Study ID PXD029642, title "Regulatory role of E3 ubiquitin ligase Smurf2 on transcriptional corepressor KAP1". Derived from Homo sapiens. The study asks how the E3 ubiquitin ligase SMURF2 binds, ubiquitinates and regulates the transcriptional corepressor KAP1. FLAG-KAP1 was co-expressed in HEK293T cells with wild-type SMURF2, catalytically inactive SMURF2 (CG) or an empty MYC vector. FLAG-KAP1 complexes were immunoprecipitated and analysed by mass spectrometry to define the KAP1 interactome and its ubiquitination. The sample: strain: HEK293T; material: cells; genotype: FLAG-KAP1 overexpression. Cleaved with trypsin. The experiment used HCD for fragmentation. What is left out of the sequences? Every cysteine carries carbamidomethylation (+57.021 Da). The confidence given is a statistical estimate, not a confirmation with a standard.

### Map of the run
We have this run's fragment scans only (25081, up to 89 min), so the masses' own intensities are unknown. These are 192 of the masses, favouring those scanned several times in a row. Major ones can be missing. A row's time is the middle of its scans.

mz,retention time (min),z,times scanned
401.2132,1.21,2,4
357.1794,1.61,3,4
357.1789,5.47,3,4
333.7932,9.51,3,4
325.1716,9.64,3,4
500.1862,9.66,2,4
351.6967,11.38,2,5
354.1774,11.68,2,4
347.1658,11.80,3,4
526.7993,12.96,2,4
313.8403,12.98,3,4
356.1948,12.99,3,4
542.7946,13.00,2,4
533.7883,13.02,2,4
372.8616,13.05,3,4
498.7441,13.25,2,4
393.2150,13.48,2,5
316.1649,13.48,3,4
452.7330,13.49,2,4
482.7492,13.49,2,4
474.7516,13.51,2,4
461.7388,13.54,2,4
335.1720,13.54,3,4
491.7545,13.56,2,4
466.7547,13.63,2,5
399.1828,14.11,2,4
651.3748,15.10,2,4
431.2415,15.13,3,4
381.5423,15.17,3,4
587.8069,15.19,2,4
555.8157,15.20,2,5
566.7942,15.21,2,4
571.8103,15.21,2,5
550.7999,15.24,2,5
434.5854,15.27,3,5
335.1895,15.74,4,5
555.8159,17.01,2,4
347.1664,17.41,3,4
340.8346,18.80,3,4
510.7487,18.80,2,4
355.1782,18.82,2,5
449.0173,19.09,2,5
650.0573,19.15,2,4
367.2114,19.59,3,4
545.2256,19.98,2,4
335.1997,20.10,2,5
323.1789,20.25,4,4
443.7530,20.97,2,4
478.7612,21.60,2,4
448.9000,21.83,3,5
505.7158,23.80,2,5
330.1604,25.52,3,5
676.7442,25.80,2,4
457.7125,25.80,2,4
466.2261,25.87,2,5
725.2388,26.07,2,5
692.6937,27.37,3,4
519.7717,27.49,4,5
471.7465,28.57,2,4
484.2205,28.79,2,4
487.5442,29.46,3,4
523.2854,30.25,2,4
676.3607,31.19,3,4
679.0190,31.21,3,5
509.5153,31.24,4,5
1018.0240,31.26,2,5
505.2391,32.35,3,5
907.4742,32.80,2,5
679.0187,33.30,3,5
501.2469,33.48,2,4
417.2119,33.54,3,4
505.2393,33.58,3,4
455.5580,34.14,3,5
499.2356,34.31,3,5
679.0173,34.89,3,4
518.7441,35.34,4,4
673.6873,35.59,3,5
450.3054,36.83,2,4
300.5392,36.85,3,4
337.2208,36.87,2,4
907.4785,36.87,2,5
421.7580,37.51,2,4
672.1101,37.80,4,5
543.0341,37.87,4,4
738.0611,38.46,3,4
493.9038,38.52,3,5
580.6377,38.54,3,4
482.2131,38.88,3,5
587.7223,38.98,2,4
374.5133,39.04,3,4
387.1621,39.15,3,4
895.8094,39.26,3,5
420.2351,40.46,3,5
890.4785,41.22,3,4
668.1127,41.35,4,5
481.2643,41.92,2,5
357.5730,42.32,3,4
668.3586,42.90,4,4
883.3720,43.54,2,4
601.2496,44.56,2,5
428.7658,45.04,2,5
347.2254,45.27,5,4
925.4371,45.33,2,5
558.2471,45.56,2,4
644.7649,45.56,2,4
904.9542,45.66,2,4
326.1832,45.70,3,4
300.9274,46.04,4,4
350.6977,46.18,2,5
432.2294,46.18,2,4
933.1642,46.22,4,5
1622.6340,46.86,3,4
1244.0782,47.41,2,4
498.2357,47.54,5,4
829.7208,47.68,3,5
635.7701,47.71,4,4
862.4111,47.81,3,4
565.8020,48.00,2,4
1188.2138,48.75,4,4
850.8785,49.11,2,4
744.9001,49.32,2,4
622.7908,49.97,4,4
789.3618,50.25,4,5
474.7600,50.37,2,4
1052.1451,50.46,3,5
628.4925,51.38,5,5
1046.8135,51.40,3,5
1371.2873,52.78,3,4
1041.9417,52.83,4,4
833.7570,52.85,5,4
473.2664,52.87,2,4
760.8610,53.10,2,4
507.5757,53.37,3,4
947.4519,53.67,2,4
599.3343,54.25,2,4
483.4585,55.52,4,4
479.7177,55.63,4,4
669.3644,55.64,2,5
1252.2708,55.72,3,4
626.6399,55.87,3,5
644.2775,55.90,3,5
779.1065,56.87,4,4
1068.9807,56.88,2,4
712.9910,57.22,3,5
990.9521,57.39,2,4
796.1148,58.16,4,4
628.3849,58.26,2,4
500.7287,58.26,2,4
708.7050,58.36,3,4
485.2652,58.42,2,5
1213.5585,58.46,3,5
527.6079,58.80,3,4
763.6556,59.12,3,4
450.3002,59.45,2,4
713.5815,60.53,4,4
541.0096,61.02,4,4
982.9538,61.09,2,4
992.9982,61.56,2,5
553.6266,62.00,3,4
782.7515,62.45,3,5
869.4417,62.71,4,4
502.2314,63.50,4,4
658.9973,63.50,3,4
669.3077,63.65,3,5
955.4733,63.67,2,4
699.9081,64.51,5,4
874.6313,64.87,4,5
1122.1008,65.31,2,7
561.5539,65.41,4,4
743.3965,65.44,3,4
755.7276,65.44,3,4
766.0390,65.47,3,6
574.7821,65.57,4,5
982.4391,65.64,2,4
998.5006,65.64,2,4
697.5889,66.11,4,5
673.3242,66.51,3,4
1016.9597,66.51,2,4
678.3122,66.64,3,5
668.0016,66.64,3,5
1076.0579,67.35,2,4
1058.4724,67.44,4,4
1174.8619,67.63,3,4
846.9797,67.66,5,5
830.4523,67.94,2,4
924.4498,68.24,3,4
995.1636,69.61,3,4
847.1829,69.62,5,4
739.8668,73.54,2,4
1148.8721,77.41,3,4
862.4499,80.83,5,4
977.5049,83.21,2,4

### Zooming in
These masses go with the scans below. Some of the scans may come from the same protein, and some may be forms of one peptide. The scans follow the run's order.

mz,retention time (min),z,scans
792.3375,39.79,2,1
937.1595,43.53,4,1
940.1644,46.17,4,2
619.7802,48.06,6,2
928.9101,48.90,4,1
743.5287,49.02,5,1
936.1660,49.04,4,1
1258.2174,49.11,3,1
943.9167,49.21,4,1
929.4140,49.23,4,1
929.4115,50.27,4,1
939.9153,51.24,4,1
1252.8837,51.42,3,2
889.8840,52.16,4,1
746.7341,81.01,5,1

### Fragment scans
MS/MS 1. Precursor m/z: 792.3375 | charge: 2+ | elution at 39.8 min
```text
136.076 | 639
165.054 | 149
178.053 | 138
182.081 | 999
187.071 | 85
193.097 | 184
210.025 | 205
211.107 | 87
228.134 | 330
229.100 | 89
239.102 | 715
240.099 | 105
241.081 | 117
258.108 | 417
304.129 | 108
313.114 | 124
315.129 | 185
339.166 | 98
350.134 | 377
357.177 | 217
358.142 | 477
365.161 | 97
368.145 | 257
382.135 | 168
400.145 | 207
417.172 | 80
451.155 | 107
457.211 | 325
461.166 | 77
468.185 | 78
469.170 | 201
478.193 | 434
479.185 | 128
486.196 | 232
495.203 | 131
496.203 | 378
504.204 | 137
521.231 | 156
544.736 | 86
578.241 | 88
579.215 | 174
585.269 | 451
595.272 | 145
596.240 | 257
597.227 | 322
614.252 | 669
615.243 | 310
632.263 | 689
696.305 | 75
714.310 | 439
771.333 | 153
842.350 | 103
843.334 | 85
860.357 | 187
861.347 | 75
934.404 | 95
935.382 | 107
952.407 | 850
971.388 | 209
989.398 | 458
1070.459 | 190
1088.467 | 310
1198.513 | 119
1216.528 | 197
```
Hits:
  QGSGSSQPMEVQEGY (confident, 99%)
Peak labels:
```text
136.076 | 639 <Y immonium>
165.054 | 149 <none>
178.053 | 138 <none>
182.081 | 999 <y1>
187.071 | 85 <internal EG>
193.097 | 184 <none>
210.025 | 205 <none>
211.107 | 87 <none>
228.134 | 330 <internal VQ>
229.100 | 89 <internal PM>
239.102 | 715 <y2>
240.099 | 105 <internal QE-18>
241.081 | 117 <none>
258.108 | 417 <internal QE>
304.129 | 108 <none>
313.114 | 124 <b4-17>
315.129 | 185 <internal QEG>
339.166 | 98 <internal EVQ-18>
350.134 | 377 <y3-18>
357.177 | 217 <internal EVQ>
358.142 | 477 <internal PME>
365.161 | 97 <none>
368.145 | 257 <y3>
382.135 | 168 <none>
400.145 | 207 <b5-17>
417.172 | 80 <b5>
451.155 | 107 <none>
457.211 | 325 <internal PMEV>
461.166 | 77 <none>
468.185 | 78 <none>
469.170 | 201 <none>
478.193 | 434 <y4-18>
479.185 | 128 <none>
486.196 | 232 <b6-18>
495.203 | 131 <none>
496.203 | 378 <y4>
504.204 | 137 <b6>
521.231 | 156 <none>
544.736 | 86 <none>
578.241 | 88 <y5-17>
579.215 | 174 <none>
585.269 | 451 <internal PMEVQ>
595.272 | 145 <y5>
596.240 | 257 <none>
597.227 | 322 <none>
614.252 | 669 <b7-18>
615.243 | 310 <none>
632.263 | 689 <b7>
696.305 | 75 <none>
714.310 | 439 <internal PMEVQE>
771.333 | 153 <none>
842.350 | 103 <b9-18>
843.334 | 85 <b9-17>
860.357 | 187 <b9>
861.347 | 75 <none>
934.404 | 95 <y8-18>
935.382 | 107 <y8-17>
952.407 | 850 <y8>
971.388 | 209 <b10-18>
989.398 | 458 <b10>
1070.459 | 190 <b11-18>
1088.467 | 310 <b11>
1198.513 | 119 <b12-18>
1216.528 | 197 <b12>
```

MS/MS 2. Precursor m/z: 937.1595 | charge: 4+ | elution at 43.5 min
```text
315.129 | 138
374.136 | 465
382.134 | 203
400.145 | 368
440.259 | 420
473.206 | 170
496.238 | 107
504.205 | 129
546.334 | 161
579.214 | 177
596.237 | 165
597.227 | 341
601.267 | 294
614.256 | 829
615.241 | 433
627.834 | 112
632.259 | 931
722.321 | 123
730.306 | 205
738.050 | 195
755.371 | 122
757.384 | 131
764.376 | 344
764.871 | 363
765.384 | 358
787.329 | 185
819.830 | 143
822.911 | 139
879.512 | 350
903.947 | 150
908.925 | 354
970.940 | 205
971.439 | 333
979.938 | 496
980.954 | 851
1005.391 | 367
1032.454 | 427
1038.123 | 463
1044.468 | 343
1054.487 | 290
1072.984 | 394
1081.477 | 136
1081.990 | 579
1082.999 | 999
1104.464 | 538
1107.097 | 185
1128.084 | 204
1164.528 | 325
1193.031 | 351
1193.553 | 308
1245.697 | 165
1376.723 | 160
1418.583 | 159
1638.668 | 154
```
Hits:
  QGSGSSQPM(ox)EVQEGYGFGSGDDP(ox)YSSAEPHVSGVKR (unlikely, 30%)
Peak labels:
```text
315.129 | 138 <internal QEG>
374.136 | 465 <internal PM(ox)E>
382.134 | 203 <none>
400.145 | 368 <b5-17>
440.259 | 420 <y8^2+>
473.206 | 170 <internal PM(ox)EV>
496.238 | 107 <none>
504.205 | 129 <b6>
546.334 | 161 <y5>
579.214 | 177 <none>
596.237 | 165 <none>
597.227 | 341 <none>
601.267 | 294 <internal PM(ox)EVQ>
614.256 | 829 <b7-18>
615.241 | 433 <b7-17>
627.834 | 112 <none>
632.259 | 931 <b7>
722.321 | 123 <y21^3+>
730.306 | 205 <internal PM(ox)EVQE>
738.050 | 195 <none>
755.371 | 122 <none>
757.384 | 131 <none>
764.376 | 344 <none>
764.871 | 363 <none>
765.384 | 358 <y14^2+>
787.329 | 185 <none>
819.830 | 143 <none>
822.911 | 139 <y15^2+>
879.512 | 350 <y8>
903.947 | 150 <none>
908.925 | 354 <y17^2+>
970.940 | 205 <none>
971.439 | 333 <none>
979.938 | 496 <none>
980.954 | 851 <y19^2+>
1005.391 | 367 <b10>
1032.454 | 427 <none>
1038.123 | 463 <none>
1044.468 | 343 <none>
1054.487 | 290 <y20^2+>
1072.984 | 394 <none>
1081.477 | 136 <y30^3+>
1081.990 | 579 <none>
1082.999 | 999 <y21^2+>
1104.464 | 538 <b11>
1107.097 | 185 <none>
1128.084 | 204 <none>
1164.528 | 325 <y22^2+>
1193.031 | 351 <y23^2+>
1193.553 | 308 <none>
1245.697 | 165 <none>
1376.723 | 160 <none>
1418.583 | 159 <b14>
1638.668 | 154 <b16>
```

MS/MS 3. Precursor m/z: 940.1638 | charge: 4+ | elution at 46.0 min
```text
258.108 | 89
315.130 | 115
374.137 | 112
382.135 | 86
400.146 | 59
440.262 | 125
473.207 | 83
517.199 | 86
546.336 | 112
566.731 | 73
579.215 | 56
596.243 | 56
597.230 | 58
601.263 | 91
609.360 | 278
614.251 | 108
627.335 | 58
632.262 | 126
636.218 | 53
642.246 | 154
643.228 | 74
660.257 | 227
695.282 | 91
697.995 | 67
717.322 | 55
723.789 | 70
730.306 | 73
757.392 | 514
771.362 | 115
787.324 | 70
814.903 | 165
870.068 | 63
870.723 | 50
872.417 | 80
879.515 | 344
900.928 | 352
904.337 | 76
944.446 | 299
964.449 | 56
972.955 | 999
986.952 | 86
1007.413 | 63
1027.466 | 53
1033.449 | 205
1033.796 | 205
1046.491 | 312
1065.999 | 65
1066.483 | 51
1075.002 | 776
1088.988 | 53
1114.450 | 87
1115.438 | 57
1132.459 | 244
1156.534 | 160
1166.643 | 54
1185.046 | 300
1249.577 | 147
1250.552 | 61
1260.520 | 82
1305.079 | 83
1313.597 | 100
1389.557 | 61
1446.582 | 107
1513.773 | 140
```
Hits:
  QGSGSS(fo)QPM(ox)EVQEGYGFGSGDDPYSSAEPHVSGVKR (possible, 60%)
  (fo)-QGSGSSQPM(ox)EVQEGYGFGSGDDPYSSAEPHVSGVKR (unlikely, 10%)
  QGSGS(fo)SQPM(ox)EVQEGYGFGSGDDPYSSAEPHVSGVKR (unlikely, 5%)
  QGS(fo)GSSQPM(ox)EVQEGYGFGSGDDPYSSAEPHVSGVKR (unlikely, 5%)
Positional isomers that this scan does not fully resolve.
Peak labels for the leading candidate:
```text
258.108 | 89 <internal QE>
315.130 | 115 <internal QEG>
374.137 | 112 <internal PM(ox)E>
382.135 | 86 <none>
400.146 | 59 <b5-17>
440.262 | 125 <y8^2+>
473.207 | 83 <internal PM(ox)EV>
517.199 | 86 <none>
546.336 | 112 <y5>
566.731 | 73 <none>
579.215 | 56 <none>
596.243 | 56 <none>
597.230 | 58 <none>
601.263 | 91 <internal PM(ox)EVQ>
609.360 | 278 <none>
614.251 | 108 <none>
627.335 | 58 <y12^2+>
632.262 | 126 <a7>
636.218 | 53 <none>
642.246 | 154 <b7-18>
643.228 | 74 <b7-17>
660.257 | 227 <b7>
695.282 | 91 <none>
697.995 | 67 <y20^3+>
717.322 | 55 <none>
723.789 | 70 <none>
730.306 | 73 <internal PM(ox)EVQE>
757.392 | 514 <y14^2+>
771.362 | 115 <y22^3+>
787.324 | 70 <none>
814.903 | 165 <y15^2+>
870.068 | 63 <none>
870.723 | 50 <none>
872.417 | 80 <y16^2+>
879.515 | 344 <y8>
900.928 | 352 <y17^2+>
904.337 | 76 <b9>
944.446 | 299 <y18^2+>
964.449 | 56 <y19-17^2+>
972.955 | 999 <y19^2+>
986.952 | 86 <none>
1007.413 | 63 <none>
1027.466 | 53 <none>
1033.449 | 205 <none>
1033.796 | 205 <none>
1046.491 | 312 <y20^2+>
1065.999 | 65 <y21-18^2+>
1066.483 | 51 <y21-17^2+>
1075.002 | 776 <y21^2+>
1088.988 | 53 <none>
1114.450 | 87 <b11-18>
1115.438 | 57 <b11-17>
1132.459 | 244 <b11>
1156.534 | 160 <y22^2+>
1166.643 | 54 <none>
1185.046 | 300 <y23^2+>
1249.577 | 147 <y24^2+>
1250.552 | 61 <none>
1260.520 | 82 <b12>
1305.079 | 83 <y25-17^2+>
1313.597 | 100 <y25^2+>
1389.557 | 61 <b13>
1446.582 | 107 <b14>
1513.773 | 140 <y14>
```

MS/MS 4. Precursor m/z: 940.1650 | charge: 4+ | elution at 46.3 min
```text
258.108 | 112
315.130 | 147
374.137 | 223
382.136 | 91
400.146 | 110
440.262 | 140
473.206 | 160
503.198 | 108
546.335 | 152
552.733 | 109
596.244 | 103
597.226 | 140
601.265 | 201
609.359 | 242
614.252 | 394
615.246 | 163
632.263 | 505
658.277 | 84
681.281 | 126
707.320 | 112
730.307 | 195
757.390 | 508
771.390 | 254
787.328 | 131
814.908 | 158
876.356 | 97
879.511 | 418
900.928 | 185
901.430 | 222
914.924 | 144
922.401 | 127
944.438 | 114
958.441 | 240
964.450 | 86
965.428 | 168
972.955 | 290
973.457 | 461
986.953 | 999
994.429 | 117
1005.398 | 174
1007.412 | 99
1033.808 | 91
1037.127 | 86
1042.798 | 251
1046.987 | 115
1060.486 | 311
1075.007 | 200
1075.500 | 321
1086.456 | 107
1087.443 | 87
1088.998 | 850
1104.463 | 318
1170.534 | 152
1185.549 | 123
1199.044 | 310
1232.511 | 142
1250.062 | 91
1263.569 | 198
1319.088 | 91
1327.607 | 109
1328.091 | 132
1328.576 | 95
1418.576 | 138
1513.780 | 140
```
Hits:
  QGSGSSQPM(ox)EVQEGYGFGS(fo)GDDPYSSAEPHVSGVKR (unlikely, 35%)
Peak labels:
```text
258.108 | 112 <internal QE>
315.130 | 147 <internal QEG>
374.137 | 223 <internal PM(ox)E>
382.136 | 91 <none>
400.146 | 110 <b5-17>
440.262 | 140 <y8^2+>
473.206 | 160 <internal PM(ox)EV>
503.198 | 108 <none>
546.335 | 152 <y5>
552.733 | 109 <none>
596.244 | 103 <none>
597.226 | 140 <none>
601.265 | 201 <internal PM(ox)EVQ>
609.359 | 242 <none>
614.252 | 394 <b7-18>
615.246 | 163 <b7-17>
632.263 | 505 <b7>
658.277 | 84 <none>
681.281 | 126 <none>
707.320 | 112 <y20^3+>
730.307 | 195 <internal PM(ox)EVQE>
757.390 | 508 <y14^2+>
771.390 | 254 <none>
787.328 | 131 <none>
814.908 | 158 <y15^2+>
876.356 | 97 <b9>
879.511 | 418 <y8>
900.928 | 185 <y17^2+>
901.430 | 222 <y17^2+ M+1>
914.924 | 144 <none>
922.401 | 127 <none>
944.438 | 114 <none>
958.441 | 240 <y18^2+>
964.450 | 86 <none>
965.428 | 168 <none>
972.955 | 290 <none>
973.457 | 461 <none>
986.953 | 999 <y19^2+>
994.429 | 117 <none>
1005.398 | 174 <b10>
1007.412 | 99 <none>
1033.808 | 91 <none>
1037.127 | 86 <none>
1042.798 | 251 <y29^3+>
1046.987 | 115 <none>
1060.486 | 311 <y20^2+>
1075.007 | 200 <none>
1075.500 | 321 <none>
1086.456 | 107 <b11-18>
1087.443 | 87 <b11-17>
1088.998 | 850 <y21^2+>
1104.463 | 318 <b11>
1170.534 | 152 <y22^2+>
1185.549 | 123 <none>
1199.044 | 310 <y23^2+>
1232.511 | 142 <b12>
1250.062 | 91 <none>
1263.569 | 198 <y24^2+>
1319.088 | 91 <y25-17^2+>
1327.607 | 109 <y25^2+>
1328.091 | 132 <none>
1328.576 | 95 <none>
1418.576 | 138 <b14>
1513.780 | 140 <y14>
```

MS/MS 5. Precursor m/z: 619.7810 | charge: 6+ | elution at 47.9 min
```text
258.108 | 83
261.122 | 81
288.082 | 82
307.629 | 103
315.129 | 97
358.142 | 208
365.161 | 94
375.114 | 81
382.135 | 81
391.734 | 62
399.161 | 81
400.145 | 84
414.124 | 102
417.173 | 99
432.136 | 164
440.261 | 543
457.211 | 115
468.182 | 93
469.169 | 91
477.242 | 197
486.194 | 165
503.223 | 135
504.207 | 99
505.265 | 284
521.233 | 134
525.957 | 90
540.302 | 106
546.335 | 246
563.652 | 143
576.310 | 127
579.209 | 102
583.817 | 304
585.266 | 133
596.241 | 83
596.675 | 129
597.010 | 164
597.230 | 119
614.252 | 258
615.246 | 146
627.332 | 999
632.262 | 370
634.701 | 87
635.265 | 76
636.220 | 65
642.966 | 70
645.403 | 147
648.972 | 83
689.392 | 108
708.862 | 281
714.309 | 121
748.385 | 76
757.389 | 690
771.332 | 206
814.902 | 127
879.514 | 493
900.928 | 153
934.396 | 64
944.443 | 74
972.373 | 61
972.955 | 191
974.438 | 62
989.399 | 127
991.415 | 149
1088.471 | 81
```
Compared with scan 1, the neutral mass is about 2129.98 Da heavier. Recurring here: that scan's b5, b6, b7, b10 and b11.
Hits:
  QGSGSSQPMEVQEGYGFGSGDDPYSSAEPHVSGVKR (confident, 99%)
Peak labels:
```text
258.108 | 83 <internal QE>
261.122 | 81 <internal PY>
288.082 | 82 <internal GDD>
307.629 | 103 <none>
315.129 | 97 <internal QEG>
358.142 | 208 <internal PME>
365.161 | 94 <none>
375.114 | 81 <internal SGDD>
382.135 | 81 <none>
391.734 | 62 <y7^2+>
399.161 | 81 <b5-18>
400.145 | 84 <b5-17>
414.124 | 102 <none>
417.173 | 99 <b5>
432.136 | 164 <none>
440.261 | 543 <y8^2+>
457.211 | 115 <internal PMEV>
468.182 | 93 <none>
469.169 | 91 <none>
477.242 | 197 <none>
486.194 | 165 <b6-18>
503.223 | 135 <none>
504.207 | 99 <b6>
505.265 | 284 <y14^3+>
521.233 | 134 <none>
525.957 | 90 <none>
540.302 | 106 <y10^2+>
546.335 | 246 <y5>
563.652 | 143 <none>
576.310 | 127 <none>
579.209 | 102 <none>
583.817 | 304 <y11^2+>
585.266 | 133 <internal PMEVQ>
596.241 | 83 <none>
596.675 | 129 <none>
597.010 | 164 <none>
597.230 | 119 <none>
614.252 | 258 <b7-18>
615.246 | 146 <none>
627.332 | 999 <y12^2+>
632.262 | 370 <b7>
634.701 | 87 <none>
635.265 | 76 <internal PYSSAE>
636.220 | 65 <none>
642.966 | 70 <none>
645.403 | 147 <y6>
648.972 | 83 <y19^3+>
689.392 | 108 <none>
708.862 | 281 <y13^2+>
714.309 | 121 <internal PMEVQE>
748.385 | 76 <y14-18^2+>
757.389 | 690 <y14^2+>
771.332 | 206 <none>
814.902 | 127 <y15^2+>
879.514 | 493 <y8>
900.928 | 153 <y17^2+>
934.396 | 64 <none>
944.443 | 74 <y18^2+>
972.373 | 61 <b10-17>
972.955 | 191 <y19^2+>
974.438 | 62 <none>
989.399 | 127 <b10>
991.415 | 149 <none>
1088.471 | 81 <b11>
```

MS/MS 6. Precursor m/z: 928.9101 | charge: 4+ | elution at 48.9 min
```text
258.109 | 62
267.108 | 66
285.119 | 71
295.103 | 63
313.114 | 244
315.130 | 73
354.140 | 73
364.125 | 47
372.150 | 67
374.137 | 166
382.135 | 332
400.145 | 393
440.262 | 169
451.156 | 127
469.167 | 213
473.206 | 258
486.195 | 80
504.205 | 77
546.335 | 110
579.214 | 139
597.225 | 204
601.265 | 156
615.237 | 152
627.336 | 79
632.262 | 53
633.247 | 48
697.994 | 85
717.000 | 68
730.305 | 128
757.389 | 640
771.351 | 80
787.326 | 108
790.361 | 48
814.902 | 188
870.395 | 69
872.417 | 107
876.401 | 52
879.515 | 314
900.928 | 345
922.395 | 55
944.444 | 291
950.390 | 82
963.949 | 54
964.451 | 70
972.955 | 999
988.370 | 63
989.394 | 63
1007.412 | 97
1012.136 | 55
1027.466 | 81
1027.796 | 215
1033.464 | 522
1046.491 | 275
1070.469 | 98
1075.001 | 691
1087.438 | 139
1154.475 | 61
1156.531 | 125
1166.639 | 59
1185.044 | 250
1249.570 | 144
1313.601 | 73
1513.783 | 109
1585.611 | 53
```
Relative to scan 5, this peptide measures about 1.03 Da lighter. Shared peaks include scan 5's y8, y8^2+, y12^2+, y14^2+, y15^2+, y17^2+, y18^2+ and y19^2+. Moved by the same mass: scan 5's b10 to 988.370, b11 to 1087.438.
Hits:
  (pyro)-QGSGSSQPM(ox)EVQEGYGFGSGDDPYSSAEPHVSGVKR (confident, 99%)
Peak labels:
```text
258.109 | 62 <internal QE>
267.108 | 66 <none>
285.119 | 71 <a4>
295.103 | 63 <b4-18>
313.114 | 244 <b4>
315.130 | 73 <internal QEG>
354.140 | 73 <none>
364.125 | 47 <none>
372.150 | 67 <a5>
374.137 | 166 <internal PM(ox)E>
382.135 | 332 <b5-18>
400.145 | 393 <b5>
440.262 | 169 <y8^2+>
451.156 | 127 <none>
469.167 | 213 <b6-18>
473.206 | 258 <internal PM(ox)EV>
486.195 | 80 <none>
504.205 | 77 <none>
546.335 | 110 <y5>
579.214 | 139 <none>
597.225 | 204 <b7-18>
601.265 | 156 <internal PM(ox)EVQ>
615.237 | 152 <b7>
627.336 | 79 <y12^2+>
632.262 | 53 <none>
633.247 | 48 <none>
697.994 | 85 <y20^3+>
717.000 | 68 <y21^3+>
730.305 | 128 <internal PM(ox)EVQE>
757.389 | 640 <y14^2+>
771.351 | 80 <y22^3+>
787.326 | 108 <none>
790.361 | 48 <y23^3+>
814.902 | 188 <y15^2+>
870.395 | 69 <none>
872.417 | 107 <y16^2+>
876.401 | 52 <none>
879.515 | 314 <y8>
900.928 | 345 <y17^2+>
922.395 | 55 <none>
944.444 | 291 <y18^2+>
950.390 | 82 <none>
963.949 | 54 <y19-18^2+>
964.451 | 70 <y19-17^2+>
972.955 | 999 <y19^2+>
988.370 | 63 <b10>
989.394 | 63 <none>
1007.412 | 97 <none>
1012.136 | 55 <none>
1027.466 | 81 <none>
1027.796 | 215 <none>
1033.464 | 522 <y29^3+>
1046.491 | 275 <y20^2+>
1070.469 | 98 <none>
1075.001 | 691 <y21^2+>
1087.438 | 139 <b11>
1154.475 | 61 <none>
1156.531 | 125 <y22^2+>
1166.639 | 59 <none>
1185.044 | 250 <y23^2+>
1249.570 | 144 <y24^2+>
1313.601 | 73 <y25^2+>
1513.783 | 109 <y14>
1585.611 | 53 <none>
```

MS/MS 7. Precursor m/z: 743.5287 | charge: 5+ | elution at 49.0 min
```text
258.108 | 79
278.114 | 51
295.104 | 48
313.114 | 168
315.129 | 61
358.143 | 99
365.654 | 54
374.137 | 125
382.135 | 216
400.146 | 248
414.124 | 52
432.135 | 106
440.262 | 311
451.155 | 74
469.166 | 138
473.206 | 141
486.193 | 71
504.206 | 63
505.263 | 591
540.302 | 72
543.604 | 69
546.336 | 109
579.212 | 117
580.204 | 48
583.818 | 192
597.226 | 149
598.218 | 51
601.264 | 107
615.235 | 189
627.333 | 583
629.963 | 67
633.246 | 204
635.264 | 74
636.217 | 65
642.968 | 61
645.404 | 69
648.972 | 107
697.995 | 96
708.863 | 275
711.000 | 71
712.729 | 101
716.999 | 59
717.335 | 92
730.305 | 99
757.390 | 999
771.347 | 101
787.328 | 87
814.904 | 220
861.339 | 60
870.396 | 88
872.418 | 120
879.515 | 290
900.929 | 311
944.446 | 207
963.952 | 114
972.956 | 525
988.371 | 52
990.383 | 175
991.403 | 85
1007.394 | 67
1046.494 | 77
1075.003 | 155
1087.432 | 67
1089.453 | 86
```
Same neutral mass as scan 5, at another charge. The peaks in common include that scan's y13^2+, y14^2+, y14^3+, y15^2+, y17^2+, y18^2+, y19^2+ and y19^3+.
Hits:
  QGSGSSQPMEVQEGYGFGSGDDPYSSAEPHVSGVKR (probable, 90%)
Peak labels:
```text
258.108 | 79 <internal QE>
278.114 | 51 <internal GYG>
295.104 | 48 <none>
313.114 | 168 <b4-17>
315.129 | 61 <internal QEG>
358.143 | 99 <internal PME>
365.654 | 54 <none>
374.137 | 125 <none>
382.135 | 216 <none>
400.146 | 248 <b5-17>
414.124 | 52 <none>
432.135 | 106 <none>
440.262 | 311 <y8^2+>
451.155 | 74 <none>
469.166 | 138 <none>
473.206 | 141 <none>
486.193 | 71 <b6-18>
504.206 | 63 <b6>
505.263 | 591 <y14^3+>
540.302 | 72 <y10^2+>
543.604 | 69 <y15^3+>
546.336 | 109 <y5>
579.212 | 117 <none>
580.204 | 48 <none>
583.818 | 192 <y11^2+>
597.226 | 149 <none>
598.218 | 51 <none>
601.264 | 107 <none>
615.235 | 189 <b7-17>
627.333 | 583 <y12^2+>
629.963 | 67 <y18^3+>
633.246 | 204 <none>
635.264 | 74 <internal PYSSAE>
636.217 | 65 <none>
642.968 | 61 <none>
645.404 | 69 <y6>
648.972 | 107 <y19^3+>
697.995 | 96 <y20^3+>
708.863 | 275 <y13^2+>
711.000 | 71 <none>
712.729 | 101 <none>
716.999 | 59 <y21^3+>
717.335 | 92 <y21^3+ M+1>
730.305 | 99 <none>
757.390 | 999 <y14^2+>
771.347 | 101 <none>
787.328 | 87 <none>
814.904 | 220 <y15^2+>
861.339 | 60 <none>
870.396 | 88 <none>
872.418 | 120 <y16^2+>
879.515 | 290 <y8>
900.929 | 311 <y17^2+>
944.446 | 207 <y18^2+>
963.952 | 114 <y19-18^2+>
972.956 | 525 <y19^2+>
988.371 | 52 <none>
990.383 | 175 <none>
991.403 | 85 <none>
1007.394 | 67 <none>
1046.494 | 77 <y20^2+>
1075.003 | 155 <y21^2+>
1087.432 | 67 <none>
1089.453 | 86 <none>
```

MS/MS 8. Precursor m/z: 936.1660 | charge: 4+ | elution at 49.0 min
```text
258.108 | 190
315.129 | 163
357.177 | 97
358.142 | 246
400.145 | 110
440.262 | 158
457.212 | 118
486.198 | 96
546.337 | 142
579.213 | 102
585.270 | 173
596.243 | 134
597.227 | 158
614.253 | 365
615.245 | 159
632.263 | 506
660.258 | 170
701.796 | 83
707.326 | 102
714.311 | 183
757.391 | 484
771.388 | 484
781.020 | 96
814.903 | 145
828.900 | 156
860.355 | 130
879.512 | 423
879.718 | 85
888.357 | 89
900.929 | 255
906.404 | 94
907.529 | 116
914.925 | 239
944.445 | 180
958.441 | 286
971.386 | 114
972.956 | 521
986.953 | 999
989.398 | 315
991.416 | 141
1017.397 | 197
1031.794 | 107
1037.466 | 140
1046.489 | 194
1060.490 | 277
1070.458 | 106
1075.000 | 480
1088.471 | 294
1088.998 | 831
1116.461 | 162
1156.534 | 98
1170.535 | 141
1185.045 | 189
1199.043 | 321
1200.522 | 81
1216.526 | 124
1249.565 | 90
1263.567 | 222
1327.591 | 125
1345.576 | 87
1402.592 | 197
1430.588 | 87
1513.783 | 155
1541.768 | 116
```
Hits:
  QGSGSSQPMEVQEGYGFGSGDDPYS(fo)SAEPHVSGVKR (unlikely, 15%)
  QGSGSSQPMEVQEGYGFGSGDDPYSS(fo)AEPHVSGVKR (unlikely, 15%)
Positional isomers that this scan does not fully resolve.
Peak labels for the leading candidate:
```text
258.108 | 190 <internal QE>
315.129 | 163 <internal QEG>
357.177 | 97 <internal EVQ>
358.142 | 246 <internal PME>
400.145 | 110 <b5-17>
440.262 | 158 <y8^2+>
457.212 | 118 <internal PMEV>
486.198 | 96 <b6-18>
546.337 | 142 <y5>
579.213 | 102 <none>
585.270 | 173 <internal PMEVQ>
596.243 | 134 <none>
597.227 | 158 <none>
614.253 | 365 <b7-18>
615.245 | 159 <none>
632.263 | 506 <b7>
660.258 | 170 <none>
701.796 | 83 <none>
707.326 | 102 <y20^3+>
714.311 | 183 <internal PMEVQE>
757.391 | 484 <none>
771.388 | 484 <y14^2+>
781.020 | 96 <none>
814.903 | 145 <none>
828.900 | 156 <y15^2+>
860.355 | 130 <b9>
879.512 | 423 <y8>
879.718 | 85 <none>
888.357 | 89 <none>
900.929 | 255 <none>
906.404 | 94 <y17-17^2+>
907.529 | 116 <none>
914.925 | 239 <y17^2+>
944.445 | 180 <none>
958.441 | 286 <y18^2+>
971.386 | 114 <b10-18>
972.956 | 521 <none>
986.953 | 999 <y19^2+>
989.398 | 315 <b10>
991.416 | 141 <none>
1017.397 | 197 <none>
1031.794 | 107 <none>
1037.466 | 140 <y29^3+>
1046.489 | 194 <none>
1060.490 | 277 <y20^2+>
1070.458 | 106 <b11-18>
1075.000 | 480 <none>
1088.471 | 294 <b11>
1088.998 | 831 <y21^2+>
1116.461 | 162 <none>
1156.534 | 98 <none>
1170.535 | 141 <y22^2+>
1185.045 | 189 <none>
1199.043 | 321 <y23^2+>
1200.522 | 81 <none>
1216.526 | 124 <b12>
1249.565 | 90 <none>
1263.567 | 222 <y24^2+>
1327.591 | 125 <y25^2+>
1345.576 | 87 <b13>
1402.592 | 197 <b14>
1430.588 | 87 <none>
1513.783 | 155 <none>
1541.768 | 116 <y14>
```

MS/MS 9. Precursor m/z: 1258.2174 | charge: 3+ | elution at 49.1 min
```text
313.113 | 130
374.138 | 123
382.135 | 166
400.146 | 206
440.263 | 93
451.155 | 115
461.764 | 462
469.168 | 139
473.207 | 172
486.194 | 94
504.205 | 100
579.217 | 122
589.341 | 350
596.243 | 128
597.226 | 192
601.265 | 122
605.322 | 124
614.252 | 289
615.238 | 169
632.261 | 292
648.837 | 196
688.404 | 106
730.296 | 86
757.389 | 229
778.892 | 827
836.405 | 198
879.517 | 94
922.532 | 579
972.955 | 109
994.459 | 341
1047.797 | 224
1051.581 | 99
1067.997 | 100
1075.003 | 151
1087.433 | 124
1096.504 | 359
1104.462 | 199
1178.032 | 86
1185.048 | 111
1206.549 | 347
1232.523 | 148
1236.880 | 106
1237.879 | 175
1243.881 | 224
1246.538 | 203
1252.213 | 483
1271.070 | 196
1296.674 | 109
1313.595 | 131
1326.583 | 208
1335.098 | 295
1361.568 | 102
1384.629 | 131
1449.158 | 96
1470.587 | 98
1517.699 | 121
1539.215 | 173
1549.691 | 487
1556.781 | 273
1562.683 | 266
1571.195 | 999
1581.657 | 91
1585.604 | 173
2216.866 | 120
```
Hits:
  QGSGSSQPM(ox)EVQEGYGFGSGDDPYSSAEPHVSGVK(carb)R (unlikely, 25%)
Peak labels:
```text
313.113 | 130 <b4-17>
374.138 | 123 <internal PM(ox)E>
382.135 | 166 <none>
400.146 | 206 <b5-17>
440.263 | 93 <none>
451.155 | 115 <none>
461.764 | 462 <y8^2+>
469.168 | 139 <none>
473.207 | 172 <internal PM(ox)EV>
486.194 | 94 <b6-18>
504.205 | 100 <b6>
579.217 | 122 <none>
589.341 | 350 <y5>
596.243 | 128 <none>
597.226 | 192 <none>
601.265 | 122 <internal PM(ox)EVQ>
605.322 | 124 <y11^2+>
614.252 | 289 <b7-18>
615.238 | 169 <b7-17>
632.261 | 292 <b7>
648.837 | 196 <y12^2+>
688.404 | 106 <y6>
730.296 | 86 <none>
757.389 | 229 <none>
778.892 | 827 <y14^2+>
836.405 | 198 <y15^2+>
879.517 | 94 <none>
922.532 | 579 <y8>
972.955 | 109 <none>
994.459 | 341 <y19^2+>
1047.797 | 224 <none>
1051.581 | 99 <none>
1067.997 | 100 <y20^2+>
1075.003 | 151 <none>
1087.433 | 124 <b11-17>
1096.504 | 359 <y21^2+>
1104.462 | 199 <b11>
1178.032 | 86 <y22^2+>
1185.048 | 111 <none>
1206.549 | 347 <y23^2+>
1232.523 | 148 <b12>
1236.880 | 106 <p-64^3+>
1237.879 | 175 <none>
1243.881 | 224 <none>
1246.538 | 203 <none>
1252.213 | 483 <p-18^3+>
1271.070 | 196 <y24^2+>
1296.674 | 109 <y12>
1313.595 | 131 <none>
1326.583 | 208 <y25-17^2+>
1335.098 | 295 <y25^2+>
1361.568 | 102 <b13>
1384.629 | 131 <y26^2+>
1449.158 | 96 <y27^2+>
1470.587 | 98 <none>
1517.699 | 121 <none>
1539.215 | 173 <none>
1549.691 | 487 <none>
1556.781 | 273 <y14>
1562.683 | 266 <y29-17^2+>
1571.195 | 999 <y29^2+>
1581.657 | 91 <b15>
1585.604 | 173 <none>
2216.866 | 120 <b22>
```

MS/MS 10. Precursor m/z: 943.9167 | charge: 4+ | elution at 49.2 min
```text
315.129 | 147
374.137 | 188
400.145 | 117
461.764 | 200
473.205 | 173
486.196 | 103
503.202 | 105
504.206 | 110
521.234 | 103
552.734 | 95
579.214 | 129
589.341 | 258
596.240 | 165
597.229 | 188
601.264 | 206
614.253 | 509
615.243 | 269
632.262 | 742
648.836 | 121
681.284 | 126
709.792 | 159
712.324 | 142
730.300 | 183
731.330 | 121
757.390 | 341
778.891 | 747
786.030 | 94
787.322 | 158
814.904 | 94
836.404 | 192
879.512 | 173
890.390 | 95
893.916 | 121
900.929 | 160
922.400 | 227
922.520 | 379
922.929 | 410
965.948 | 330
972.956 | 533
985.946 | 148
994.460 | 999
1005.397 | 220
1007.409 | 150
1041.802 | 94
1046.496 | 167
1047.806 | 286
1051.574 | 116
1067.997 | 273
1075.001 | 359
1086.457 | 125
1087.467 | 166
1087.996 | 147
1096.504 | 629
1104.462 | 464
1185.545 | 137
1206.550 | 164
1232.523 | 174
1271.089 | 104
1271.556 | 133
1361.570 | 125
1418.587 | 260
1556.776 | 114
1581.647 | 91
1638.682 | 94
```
Hits:
  QGSGSSQPM(ox)EVQEGYGFGSGDDPYSSAEPHVSGVK(carb)R (likely, 75%)
  QGSGSSQP(ox)MEVQEGYGFGSGDDPYSSAEPHVSGVK(carb)R (unlikely, 5%)
Positional isomers that this scan does not fully resolve.
Peak labels for the leading candidate:
```text
315.129 | 147 <internal QEG>
374.137 | 188 <internal PM(ox)E>
400.145 | 117 <b5-17>
461.764 | 200 <y8^2+>
473.205 | 173 <internal PM(ox)EV>
486.196 | 103 <b6-18>
503.202 | 105 <none>
504.206 | 110 <b6>
521.234 | 103 <none>
552.734 | 95 <none>
579.214 | 129 <none>
589.341 | 258 <y5>
596.240 | 165 <none>
597.229 | 188 <none>
601.264 | 206 <internal PM(ox)EVQ>
614.253 | 509 <b7-18>
615.243 | 269 <b7-17>
632.262 | 742 <b7>
648.836 | 121 <y12^2+>
681.284 | 126 <none>
709.792 | 159 <none>
712.324 | 142 <y20^3+>
730.300 | 183 <none>
731.330 | 121 <y21^3+>
757.390 | 341 <none>
778.891 | 747 <y14^2+>
786.030 | 94 <none>
787.322 | 158 <none>
814.904 | 94 <none>
836.404 | 192 <y15^2+>
879.512 | 173 <none>
890.390 | 95 <y25^3+>
893.916 | 121 <y16^2+>
900.929 | 160 <none>
922.400 | 227 <none>
922.520 | 379 <y8>
922.929 | 410 <none>
965.948 | 330 <y18^2+>
972.956 | 533 <none>
985.946 | 148 <y19-17^2+>
994.460 | 999 <y19^2+>
1005.397 | 220 <b10>
1007.409 | 150 <none>
1041.802 | 94 <none>
1046.496 | 167 <none>
1047.806 | 286 <y29^3+>
1051.574 | 116 <y9>
1067.997 | 273 <y20^2+>
1075.001 | 359 <none>
1086.457 | 125 <b11-18>
1087.467 | 166 <b11-18 M+1>
1087.996 | 147 <y21-17^2+>
1096.504 | 629 <y21^2+>
1104.462 | 464 <b11>
1185.545 | 137 <none>
1206.550 | 164 <y23^2+>
1232.523 | 174 <b12>
1271.089 | 104 <y24^2+>
1271.556 | 133 <none>
1361.570 | 125 <b13>
1418.587 | 260 <b14>
1556.776 | 114 <y14>
1581.647 | 91 <b15>
1638.682 | 94 <b16>
```

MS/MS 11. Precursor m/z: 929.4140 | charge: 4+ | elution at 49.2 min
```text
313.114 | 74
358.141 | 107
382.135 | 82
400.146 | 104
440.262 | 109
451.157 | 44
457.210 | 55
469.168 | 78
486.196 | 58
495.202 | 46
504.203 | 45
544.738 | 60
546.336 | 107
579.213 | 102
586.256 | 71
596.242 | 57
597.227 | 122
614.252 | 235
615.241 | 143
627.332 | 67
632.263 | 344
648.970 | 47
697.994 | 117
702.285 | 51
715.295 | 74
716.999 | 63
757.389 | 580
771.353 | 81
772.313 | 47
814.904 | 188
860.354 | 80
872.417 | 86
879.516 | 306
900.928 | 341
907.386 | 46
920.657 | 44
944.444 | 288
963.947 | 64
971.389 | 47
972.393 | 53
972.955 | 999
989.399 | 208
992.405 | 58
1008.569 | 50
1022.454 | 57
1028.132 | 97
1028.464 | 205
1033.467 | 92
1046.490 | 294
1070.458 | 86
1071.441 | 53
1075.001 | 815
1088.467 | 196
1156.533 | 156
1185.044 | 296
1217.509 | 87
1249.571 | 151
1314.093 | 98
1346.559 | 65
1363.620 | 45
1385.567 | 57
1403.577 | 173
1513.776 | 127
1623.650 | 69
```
Compared with scan 5, the neutral mass is about 0.98 Da heavier. Shared peaks include that scan's y8^2+, y12^2+, y14^2+, y15^2+, y17^2+, y18^2+, y19^2+ and y19^3+.
Hits:
  QGSGSSQPMEVQ(deam)EGYGFGSGDDPYSSAEPHVSGVKR (probable, 85%)
  QGSGSSQPMEVQEGYGFGSGDDPYSSAEPHVSGVKR picked at isotope +1 (unlikely, 10%)
The 1 Da shift has two readings: isotope or deamidation.
Peak labels for the leading candidate:
```text
313.114 | 74 <b4-17>
358.141 | 107 <internal PME>
382.135 | 82 <none>
400.146 | 104 <b5-17>
440.262 | 109 <y8^2+>
451.157 | 44 <none>
457.210 | 55 <internal PMEV>
469.168 | 78 <none>
486.196 | 58 <b6-18>
495.202 | 46 <none>
504.203 | 45 <b6>
544.738 | 60 <none>
546.336 | 107 <y5>
579.213 | 102 <none>
586.256 | 71 <internal PMEVQ(deam)>
596.242 | 57 <none>
597.227 | 122 <none>
614.252 | 235 <b7-18>
615.241 | 143 <b7-17>
627.332 | 67 <y12^2+>
632.263 | 344 <b7>
648.970 | 47 <y19^3+>
697.994 | 117 <y20^3+>
702.285 | 51 <none>
715.295 | 74 <internal PMEVQ(deam)E>
716.999 | 63 <y21^3+>
757.389 | 580 <y14^2+>
771.353 | 81 <y22^3+>
772.313 | 47 <none>
814.904 | 188 <y15^2+>
860.354 | 80 <b9>
872.417 | 86 <y16^2+>
879.516 | 306 <y8>
900.928 | 341 <y17^2+>
907.386 | 46 <none>
920.657 | 44 <none>
944.444 | 288 <y18^2+>
963.947 | 64 <y19-18^2+>
971.389 | 47 <b10-18>
972.393 | 53 <b10-18 M+1>
972.955 | 999 <y19^2+>
989.399 | 208 <b10>
992.405 | 58 <none>
1008.569 | 50 <none>
1022.454 | 57 <none>
1028.132 | 97 <none>
1028.464 | 205 <y29^3+>
1033.467 | 92 <none>
1046.490 | 294 <y20^2+>
1070.458 | 86 <b11-18>
1071.441 | 53 <b11-17>
1075.001 | 815 <y21^2+>
1088.467 | 196 <b11>
1156.533 | 156 <y22^2+>
1185.044 | 296 <y23^2+>
1217.509 | 87 <b12>
1249.571 | 151 <y24^2+>
1314.093 | 98 <y25^2+>
1346.559 | 65 <b13>
1363.620 | 45 <y26^2+>
1385.567 | 57 <b14-18>
1403.577 | 173 <b14>
1513.776 | 127 <y14>
1623.650 | 69 <b16>
```

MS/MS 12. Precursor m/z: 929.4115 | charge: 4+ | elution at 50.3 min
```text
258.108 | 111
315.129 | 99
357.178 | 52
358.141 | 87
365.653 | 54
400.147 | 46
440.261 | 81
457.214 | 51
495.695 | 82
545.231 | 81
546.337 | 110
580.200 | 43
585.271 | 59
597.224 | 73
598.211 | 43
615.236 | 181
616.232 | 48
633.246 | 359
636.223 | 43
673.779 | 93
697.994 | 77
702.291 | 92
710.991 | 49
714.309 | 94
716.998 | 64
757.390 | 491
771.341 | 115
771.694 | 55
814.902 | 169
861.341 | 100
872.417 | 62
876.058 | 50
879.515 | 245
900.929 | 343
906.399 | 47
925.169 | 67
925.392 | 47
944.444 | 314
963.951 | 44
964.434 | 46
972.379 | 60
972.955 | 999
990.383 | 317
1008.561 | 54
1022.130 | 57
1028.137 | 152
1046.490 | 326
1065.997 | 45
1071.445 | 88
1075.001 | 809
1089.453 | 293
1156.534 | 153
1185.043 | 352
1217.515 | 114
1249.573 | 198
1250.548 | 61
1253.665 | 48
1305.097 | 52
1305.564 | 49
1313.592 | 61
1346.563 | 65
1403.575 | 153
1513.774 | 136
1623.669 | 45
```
The same precursor as scan 11. A modification may sit on another residue here, which would move the fragments between the two sites. Recurring here: scan 11's y19^2+, y20^2+, y20^3+, y21^2+, y21^3+, y22^2+, y23^2+ and y24^2+.
Hits:
  Q(deam)GSGSSQPMEVQEGYGFGSGDDPYSSAEPHVSGVKR (possible, 60%)
  QGSGSSQ(deam)PMEVQEGYGFGSGDDPYSSAEPHVSGVKR (unlikely, 35%)
Positional isomers that this scan does not fully resolve.
Peak labels for the leading candidate:
```text
258.108 | 111 <internal QE>
315.129 | 99 <internal QEG>
357.178 | 52 <internal EVQ>
358.141 | 87 <internal PME>
365.653 | 54 <none>
400.147 | 46 <b5-18>
440.261 | 81 <y8^2+>
457.214 | 51 <internal PMEV>
495.695 | 82 <none>
545.231 | 81 <none>
546.337 | 110 <y5>
580.200 | 43 <none>
585.271 | 59 <internal PMEVQ>
597.224 | 73 <none>
598.211 | 43 <none>
615.236 | 181 <b7-18>
616.232 | 48 <none>
633.246 | 359 <b7>
636.223 | 43 <none>
673.779 | 93 <none>
697.994 | 77 <y20^3+>
702.291 | 92 <none>
710.991 | 49 <none>
714.309 | 94 <internal PMEVQE>
716.998 | 64 <y21^3+>
757.390 | 491 <y14^2+>
771.341 | 115 <none>
771.694 | 55 <none>
814.902 | 169 <y15^2+>
861.341 | 100 <b9>
872.417 | 62 <y16^2+>
876.058 | 50 <y25^3+>
879.515 | 245 <y8>
900.929 | 343 <y17^2+>
906.399 | 47 <none>
925.169 | 67 <none>
925.392 | 47 <none>
944.444 | 314 <y18^2+>
963.951 | 44 <y19-18^2+>
964.434 | 46 <y19-17^2+>
972.379 | 60 <b10-18>
972.955 | 999 <y19^2+>
990.383 | 317 <b10>
1008.561 | 54 <y9>
1022.130 | 57 <none>
1028.137 | 152 <y29^3+>
1046.490 | 326 <y20^2+>
1065.997 | 45 <y21-18^2+>
1071.445 | 88 <b11-18>
1075.001 | 809 <y21^2+>
1089.453 | 293 <b11>
1156.534 | 153 <y22^2+>
1185.043 | 352 <y23^2+>
1217.515 | 114 <b12>
1249.573 | 198 <y24^2+>
1250.548 | 61 <none>
1253.665 | 48 <y12>
1305.097 | 52 <none>
1305.564 | 49 <none>
1313.592 | 61 <y25^2+>
1346.563 | 65 <b13>
1403.575 | 153 <b14>
1513.774 | 136 <y14>
1623.669 | 45 <b16>
```

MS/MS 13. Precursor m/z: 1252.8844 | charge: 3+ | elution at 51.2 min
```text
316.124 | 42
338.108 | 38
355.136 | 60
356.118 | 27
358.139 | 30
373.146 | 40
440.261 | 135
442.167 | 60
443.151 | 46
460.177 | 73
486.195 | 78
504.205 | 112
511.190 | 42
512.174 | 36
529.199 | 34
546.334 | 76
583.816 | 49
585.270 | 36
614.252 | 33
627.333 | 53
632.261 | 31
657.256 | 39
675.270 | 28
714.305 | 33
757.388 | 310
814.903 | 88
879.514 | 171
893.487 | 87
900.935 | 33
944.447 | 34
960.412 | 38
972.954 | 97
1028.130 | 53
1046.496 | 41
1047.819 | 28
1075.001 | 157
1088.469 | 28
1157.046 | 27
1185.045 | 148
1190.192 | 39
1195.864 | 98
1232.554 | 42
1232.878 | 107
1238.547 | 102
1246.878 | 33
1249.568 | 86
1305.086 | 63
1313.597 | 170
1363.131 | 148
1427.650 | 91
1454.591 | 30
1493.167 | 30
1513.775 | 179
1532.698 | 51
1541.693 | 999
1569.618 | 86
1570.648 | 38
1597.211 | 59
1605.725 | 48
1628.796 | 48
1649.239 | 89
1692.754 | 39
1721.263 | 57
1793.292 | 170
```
Relative to scan 5, this peptide measures about 42.99 Da heavier. Shared peaks include that scan's y8^2+, y11^2+, y12^2+, y14^2+, y15^2+, y17^2+, y18^2+ and y19^2+.
Hits:
  (carb)-QGSGSSQPMEVQEGYGFGSGDDPYSSAEPHVSGVKR (probable, 90%)
Peak labels:
```text
316.124 | 42 <b3>
338.108 | 38 <none>
355.136 | 60 <b4-18>
356.118 | 27 <b4-17>
358.139 | 30 <none>
373.146 | 40 <b4>
440.261 | 135 <y8^2+>
442.167 | 60 <b5-18>
443.151 | 46 <b5-17>
460.177 | 73 <b5>
486.195 | 78 <none>
504.205 | 112 <none>
511.190 | 42 <none>
512.174 | 36 <none>
529.199 | 34 <b6-18>
546.334 | 76 <y5>
583.816 | 49 <y11^2+>
585.270 | 36 <internal PMEVQ>
614.252 | 33 <none>
627.333 | 53 <y12^2+>
632.261 | 31 <none>
657.256 | 39 <b7-18>
675.270 | 28 <b7>
714.305 | 33 <none>
757.388 | 310 <y14^2+>
814.903 | 88 <y15^2+>
879.514 | 171 <y8>
893.487 | 87 <none>
900.935 | 33 <y17^2+>
944.447 | 34 <y18^2+>
960.412 | 38 <none>
972.954 | 97 <y19^2+>
1028.130 | 53 <none>
1046.496 | 41 <y20^2+>
1047.819 | 28 <none>
1075.001 | 157 <y21^2+>
1088.469 | 28 <none>
1157.046 | 27 <none>
1185.045 | 148 <y23^2+>
1190.192 | 39 <none>
1195.864 | 98 <y35^3+>
1232.554 | 42 <none>
1232.878 | 107 <none>
1238.547 | 102 <none>
1246.878 | 33 <p-18^3+>
1249.568 | 86 <y24^2+>
1305.086 | 63 <y25-17^2+>
1313.597 | 170 <y25^2+>
1363.131 | 148 <y26^2+>
1427.650 | 91 <y27^2+>
1454.591 | 30 <none>
1493.167 | 30 <y28^2+>
1513.775 | 179 <y14>
1532.698 | 51 <y29-18^2+>
1541.693 | 999 <y29^2+>
1569.618 | 86 <none>
1570.648 | 38 <none>
1597.211 | 59 <y30-17^2+>
1605.725 | 48 <y30^2+>
1628.796 | 48 <y15>
1649.239 | 89 <y31^2+>
1692.754 | 39 <y32^2+>
1721.263 | 57 <y33^2+>
1793.292 | 170 <y35^2+>
```

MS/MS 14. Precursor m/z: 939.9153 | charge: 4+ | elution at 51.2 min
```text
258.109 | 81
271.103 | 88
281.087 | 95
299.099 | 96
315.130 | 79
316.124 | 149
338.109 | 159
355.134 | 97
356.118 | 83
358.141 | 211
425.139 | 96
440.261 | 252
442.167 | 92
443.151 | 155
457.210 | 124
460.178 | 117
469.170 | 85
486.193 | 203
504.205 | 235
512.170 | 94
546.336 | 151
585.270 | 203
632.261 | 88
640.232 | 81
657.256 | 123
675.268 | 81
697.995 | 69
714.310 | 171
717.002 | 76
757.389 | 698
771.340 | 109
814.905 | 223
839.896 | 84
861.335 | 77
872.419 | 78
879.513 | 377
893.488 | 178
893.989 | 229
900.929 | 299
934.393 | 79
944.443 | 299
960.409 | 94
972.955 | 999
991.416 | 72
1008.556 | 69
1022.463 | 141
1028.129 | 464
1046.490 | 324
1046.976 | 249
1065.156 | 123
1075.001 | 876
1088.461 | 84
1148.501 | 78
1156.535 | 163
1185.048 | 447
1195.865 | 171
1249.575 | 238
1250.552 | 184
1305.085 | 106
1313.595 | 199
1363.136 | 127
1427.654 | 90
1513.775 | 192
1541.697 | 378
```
Same neutral mass as scan 13, in a different charge state and at about the same time. Recurring here: that scan's y21^2+, y23^2+, y24^2+, y25^2+, y26^2+, y27^2+, y29^2+ and y35^3+.
Hits:
  (carb)-QGSGSSQPMEVQEGYGFGSGDDPYSSAEPHVSGVKR (possible, 55%)
Peak labels:
```text
258.109 | 81 <internal QE>
271.103 | 88 <none>
281.087 | 95 <none>
299.099 | 96 <b3-17>
315.130 | 79 <internal QEG>
316.124 | 149 <b3>
338.109 | 159 <none>
355.134 | 97 <b4-18>
356.118 | 83 <b4-17>
358.141 | 211 <internal PME>
425.139 | 96 <none>
440.261 | 252 <y8^2+>
442.167 | 92 <b5-18>
443.151 | 155 <b5-17>
457.210 | 124 <internal PMEV>
460.178 | 117 <b5>
469.170 | 85 <none>
486.193 | 203 <none>
504.205 | 235 <none>
512.170 | 94 <none>
546.336 | 151 <y5>
585.270 | 203 <internal PMEVQ>
632.261 | 88 <none>
640.232 | 81 <none>
657.256 | 123 <b7-18>
675.268 | 81 <b7>
697.995 | 69 <y20^3+>
714.310 | 171 <internal PMEVQE>
717.002 | 76 <y21^3+>
757.389 | 698 <y14^2+>
771.340 | 109 <none>
814.905 | 223 <y15^2+>
839.896 | 84 <none>
861.335 | 77 <none>
872.419 | 78 <y16^2+>
879.513 | 377 <y8>
893.488 | 178 <none>
893.989 | 229 <none>
900.929 | 299 <y17^2+>
934.393 | 79 <none>
944.443 | 299 <y18^2+>
960.409 | 94 <none>
972.955 | 999 <y19^2+>
991.416 | 72 <none>
1008.556 | 69 <y9>
1022.463 | 141 <none>
1028.129 | 464 <y29^3+>
1046.490 | 324 <y20^2+>
1046.976 | 249 <none>
1065.156 | 123 <none>
1075.001 | 876 <y21^2+>
1088.461 | 84 <none>
1148.501 | 78 <none>
1156.535 | 163 <y22^2+>
1185.048 | 447 <y23^2+>
1195.865 | 171 <y35^3+>
1249.575 | 238 <y24^2+>
1250.552 | 184 <none>
1305.085 | 106 <y25-17^2+>
1313.595 | 199 <y25^2+>
1363.136 | 127 <y26^2+>
1427.654 | 90 <y27^2+>
1513.775 | 192 <y14>
1541.697 | 378 <y29^2+>
```

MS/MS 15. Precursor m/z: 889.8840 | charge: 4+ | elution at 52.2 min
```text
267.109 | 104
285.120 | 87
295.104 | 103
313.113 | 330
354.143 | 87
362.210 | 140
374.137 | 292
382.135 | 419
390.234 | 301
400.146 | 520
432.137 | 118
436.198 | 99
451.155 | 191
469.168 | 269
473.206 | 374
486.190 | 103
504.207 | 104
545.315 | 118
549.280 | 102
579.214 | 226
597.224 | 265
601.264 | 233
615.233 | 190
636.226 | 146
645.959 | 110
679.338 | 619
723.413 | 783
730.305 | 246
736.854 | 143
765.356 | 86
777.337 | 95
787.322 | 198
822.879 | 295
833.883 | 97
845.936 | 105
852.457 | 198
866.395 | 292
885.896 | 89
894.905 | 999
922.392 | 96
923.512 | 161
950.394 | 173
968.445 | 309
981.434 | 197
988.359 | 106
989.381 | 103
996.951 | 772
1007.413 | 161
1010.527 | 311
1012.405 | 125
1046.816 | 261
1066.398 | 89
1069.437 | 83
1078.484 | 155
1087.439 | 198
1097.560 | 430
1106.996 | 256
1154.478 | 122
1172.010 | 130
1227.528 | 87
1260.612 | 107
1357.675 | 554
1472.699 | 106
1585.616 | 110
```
Relative to scan 6, this peptide measures about 156.10 Da lighter. Shared peaks include scan 6's b4, b5, b7, b10 and b11. Moved by the same mass, divided by the ion's charge: scan 6's y5 to 390.234 (y4 here), y8 to 723.413 (y7 here), y8^2+ to 362.210 (y7^2+ here), y12^2+ to 549.280 (y11^2+ here), y14 to 1357.675 (y13 here).
Hits:
  (pyro)-QGSGSSQPM(ox)EVQEGYGFGSGDDPYSSAEPHVSGVK (confident, 99%)
Peak labels:
```text
267.109 | 104 <none>
285.120 | 87 <a4>
295.104 | 103 <b4-18>
313.113 | 330 <b4>
354.143 | 87 <none>
362.210 | 140 <y7^2+>
374.137 | 292 <internal PM(ox)E>
382.135 | 419 <b5-18>
390.234 | 301 <y4>
400.146 | 520 <b5>
432.137 | 118 <none>
436.198 | 99 <none>
451.155 | 191 <none>
469.168 | 269 <b6-18>
473.206 | 374 <internal PM(ox)EV>
486.190 | 103 <none>
504.207 | 104 <none>
545.315 | 118 <none>
549.280 | 102 <y11^2+>
579.214 | 226 <none>
597.224 | 265 <b7-18>
601.264 | 233 <internal PM(ox)EVQ>
615.233 | 190 <b7>
636.226 | 146 <none>
645.959 | 110 <y19^3+>
679.338 | 619 <y13^2+>
723.413 | 783 <y7>
730.305 | 246 <internal PM(ox)EVQE>
736.854 | 143 <y14^2+>
765.356 | 86 <none>
777.337 | 95 <none>
787.322 | 198 <none>
822.879 | 295 <y16^2+>
833.883 | 97 <none>
845.936 | 105 <none>
852.457 | 198 <y8>
866.395 | 292 <y17^2+>
885.896 | 89 <y18-18^2+>
894.905 | 999 <y18^2+>
922.392 | 96 <none>
923.512 | 161 <none>
950.394 | 173 <none>
968.445 | 309 <y19^2+>
981.434 | 197 <y28^3+>
988.359 | 106 <b10>
989.381 | 103 <none>
996.951 | 772 <y20^2+>
1007.413 | 161 <none>
1010.527 | 311 <y10>
1012.405 | 125 <none>
1046.816 | 261 <none>
1066.398 | 89 <none>
1069.437 | 83 <b11-18>
1078.484 | 155 <y21^2+>
1087.439 | 198 <b11>
1097.560 | 430 <y11>
1106.996 | 256 <y22^2+>
1154.478 | 122 <none>
1172.010 | 130 <none>
1227.528 | 87 <none>
1260.612 | 107 <y12>
1357.675 | 554 <y13>
1472.699 | 106 <y14>
1585.616 | 110 <none>
```

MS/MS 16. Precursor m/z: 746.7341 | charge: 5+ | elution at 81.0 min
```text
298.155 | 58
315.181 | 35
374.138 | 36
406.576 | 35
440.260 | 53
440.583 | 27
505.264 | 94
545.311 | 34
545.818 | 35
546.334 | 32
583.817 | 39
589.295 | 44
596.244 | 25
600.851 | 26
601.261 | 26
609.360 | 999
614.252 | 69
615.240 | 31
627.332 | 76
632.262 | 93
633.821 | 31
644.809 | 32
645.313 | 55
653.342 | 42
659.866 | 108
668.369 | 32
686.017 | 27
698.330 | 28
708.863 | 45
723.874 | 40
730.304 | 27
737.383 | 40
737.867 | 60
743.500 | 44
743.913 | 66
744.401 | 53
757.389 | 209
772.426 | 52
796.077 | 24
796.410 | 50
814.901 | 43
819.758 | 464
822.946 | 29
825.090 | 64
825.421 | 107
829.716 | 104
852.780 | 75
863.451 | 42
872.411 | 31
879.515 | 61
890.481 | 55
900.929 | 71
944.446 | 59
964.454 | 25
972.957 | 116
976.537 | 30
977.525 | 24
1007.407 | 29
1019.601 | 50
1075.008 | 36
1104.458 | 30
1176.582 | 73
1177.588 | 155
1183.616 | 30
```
Compared with scan 5, the neutral mass is about 15.99 Da heavier. Shared peaks include scan 5's y12^2+, y13^2+, y14^2+, y14^3+, y15^2+, y17^2+, y18^2+ and y19^2+. Shifted by that mass: scan 5's b11 to 1104.458.
Hits:
  QGSGSSQPM(ox)EVQEGYGFGSGDDPYSSAEPHVSGVKR (probable, 90%)
Peak labels:
```text
298.155 | 58 <none>
315.181 | 35 <none>
374.138 | 36 <internal PM(ox)E>
406.576 | 35 <none>
440.260 | 53 <y8^2+>
440.583 | 27 <none>
505.264 | 94 <y14^3+>
545.311 | 34 <none>
545.818 | 35 <none>
546.334 | 32 <y5>
583.817 | 39 <y11^2+>
589.295 | 44 <none>
596.244 | 25 <none>
600.851 | 26 <none>
601.261 | 26 <internal PM(ox)EVQ>
609.360 | 999 <none>
614.252 | 69 <b7-18>
615.240 | 31 <b7-17>
627.332 | 76 <y12^2+>
632.262 | 93 <b7>
633.821 | 31 <none>
644.809 | 32 <none>
645.313 | 55 <none>
653.342 | 42 <none>
659.866 | 108 <none>
668.369 | 32 <none>
686.017 | 27 <none>
698.330 | 28 <none>
708.863 | 45 <y13^2+>
723.874 | 40 <none>
730.304 | 27 <internal PM(ox)EVQE>
737.383 | 40 <none>
737.867 | 60 <none>
743.500 | 44 <none>
743.913 | 66 <none>
744.401 | 53 <none>
757.389 | 209 <y14^2+>
772.426 | 52 <none>
796.077 | 24 <none>
796.410 | 50 <none>
814.901 | 43 <y15^2+>
819.758 | 464 <none>
822.946 | 29 <none>
825.090 | 64 <none>
825.421 | 107 <none>
829.716 | 104 <none>
852.780 | 75 <none>
863.451 | 42 <none>
872.411 | 31 <y16^2+>
879.515 | 61 <y8>
890.481 | 55 <none>
900.929 | 71 <y17^2+>
944.446 | 59 <y18^2+>
964.454 | 25 <none>
972.957 | 116 <y19^2+>
976.537 | 30 <none>
977.525 | 24 <none>
1007.407 | 29 <none>
1019.601 | 50 <none>
1075.008 | 36 <y21^2+>
1104.458 | 30 <b11>
1176.582 | 73 <none>
1177.588 | 155 <none>
1183.616 | 30 <none>
```

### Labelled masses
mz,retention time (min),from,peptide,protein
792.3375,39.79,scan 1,QGSGSSQPMEVQEGY,TRIM28
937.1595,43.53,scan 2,QGSGSSQPM(ox)EVQEGYGFGSGDDP(ox)YSSAEPHVSGVKR (only a guess),"TRIM28, if the peptide is right"
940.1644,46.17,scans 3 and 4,QGSGSS(fo)QPM(ox)EVQEGYGFGSGDDPYSSAEPHVSGVKR (site uncertain),TRIM28
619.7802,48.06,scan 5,QGSGSSQPMEVQEGYGFGSGDDPYSSAEPHVSGVKR,TRIM28
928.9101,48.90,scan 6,(pyro)-QGSGSSQPM(ox)EVQEGYGFGSGDDPYSSAEPHVSGVKR,TRIM28
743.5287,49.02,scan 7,QGSGSSQPMEVQEGYGFGSGDDPYSSAEPHVSGVKR,TRIM28
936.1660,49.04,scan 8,QGSGSSQPMEVQEGYGFGSGDDPYS(fo)SAEPHVSGVKR (only a guess),"TRIM28, if the peptide is right"
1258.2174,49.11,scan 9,QGSGSSQPM(ox)EVQEGYGFGSGDDPYSSAEPHVSGVK(carb)R (only a guess),"TRIM28, if the peptide is right"
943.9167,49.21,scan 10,QGSGSSQPM(ox)EVQEGYGFGSGDDPYSSAEPHVSGVK(carb)R (uncertain),"TRIM28, if the peptide is right"
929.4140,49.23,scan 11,QGSGSSQPMEVQ(deam)EGYGFGSGDDPYSSAEPHVSGVKR,TRIM28
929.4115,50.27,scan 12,Q(deam)GSGSSQPMEVQEGYGFGSGDDPYSSAEPHVSGVKR (site uncertain),TRIM28
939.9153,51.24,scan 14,(carb)-QGSGSSQPMEVQEGYGFGSGDDPYSSAEPHVSGVKR (uncertain),"TRIM28, if the peptide is right"
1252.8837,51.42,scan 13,(carb)-QGSGSSQPMEVQEGYGFGSGDDPYSSAEPHVSGVKR,TRIM28
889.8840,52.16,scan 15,(pyro)-QGSGSSQPM(ox)EVQEGYGFGSGDDPYSSAEPHVSGVK,TRIM28
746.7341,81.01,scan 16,QGSGSSQPM(ox)EVQEGYGFGSGDDPYSSAEPHVSGVKR,TRIM28

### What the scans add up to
- Scans 1, 3, 5, 6, 7, 11, 12, 13, 15 and 16: 3 peptides of Transcription intermediary factor 1-beta (TRIM28, Q13263). These scans cover residues 435-470 of its 835 residues. Scans 2, 4, 8, 9, 10 and 14 may belong here too.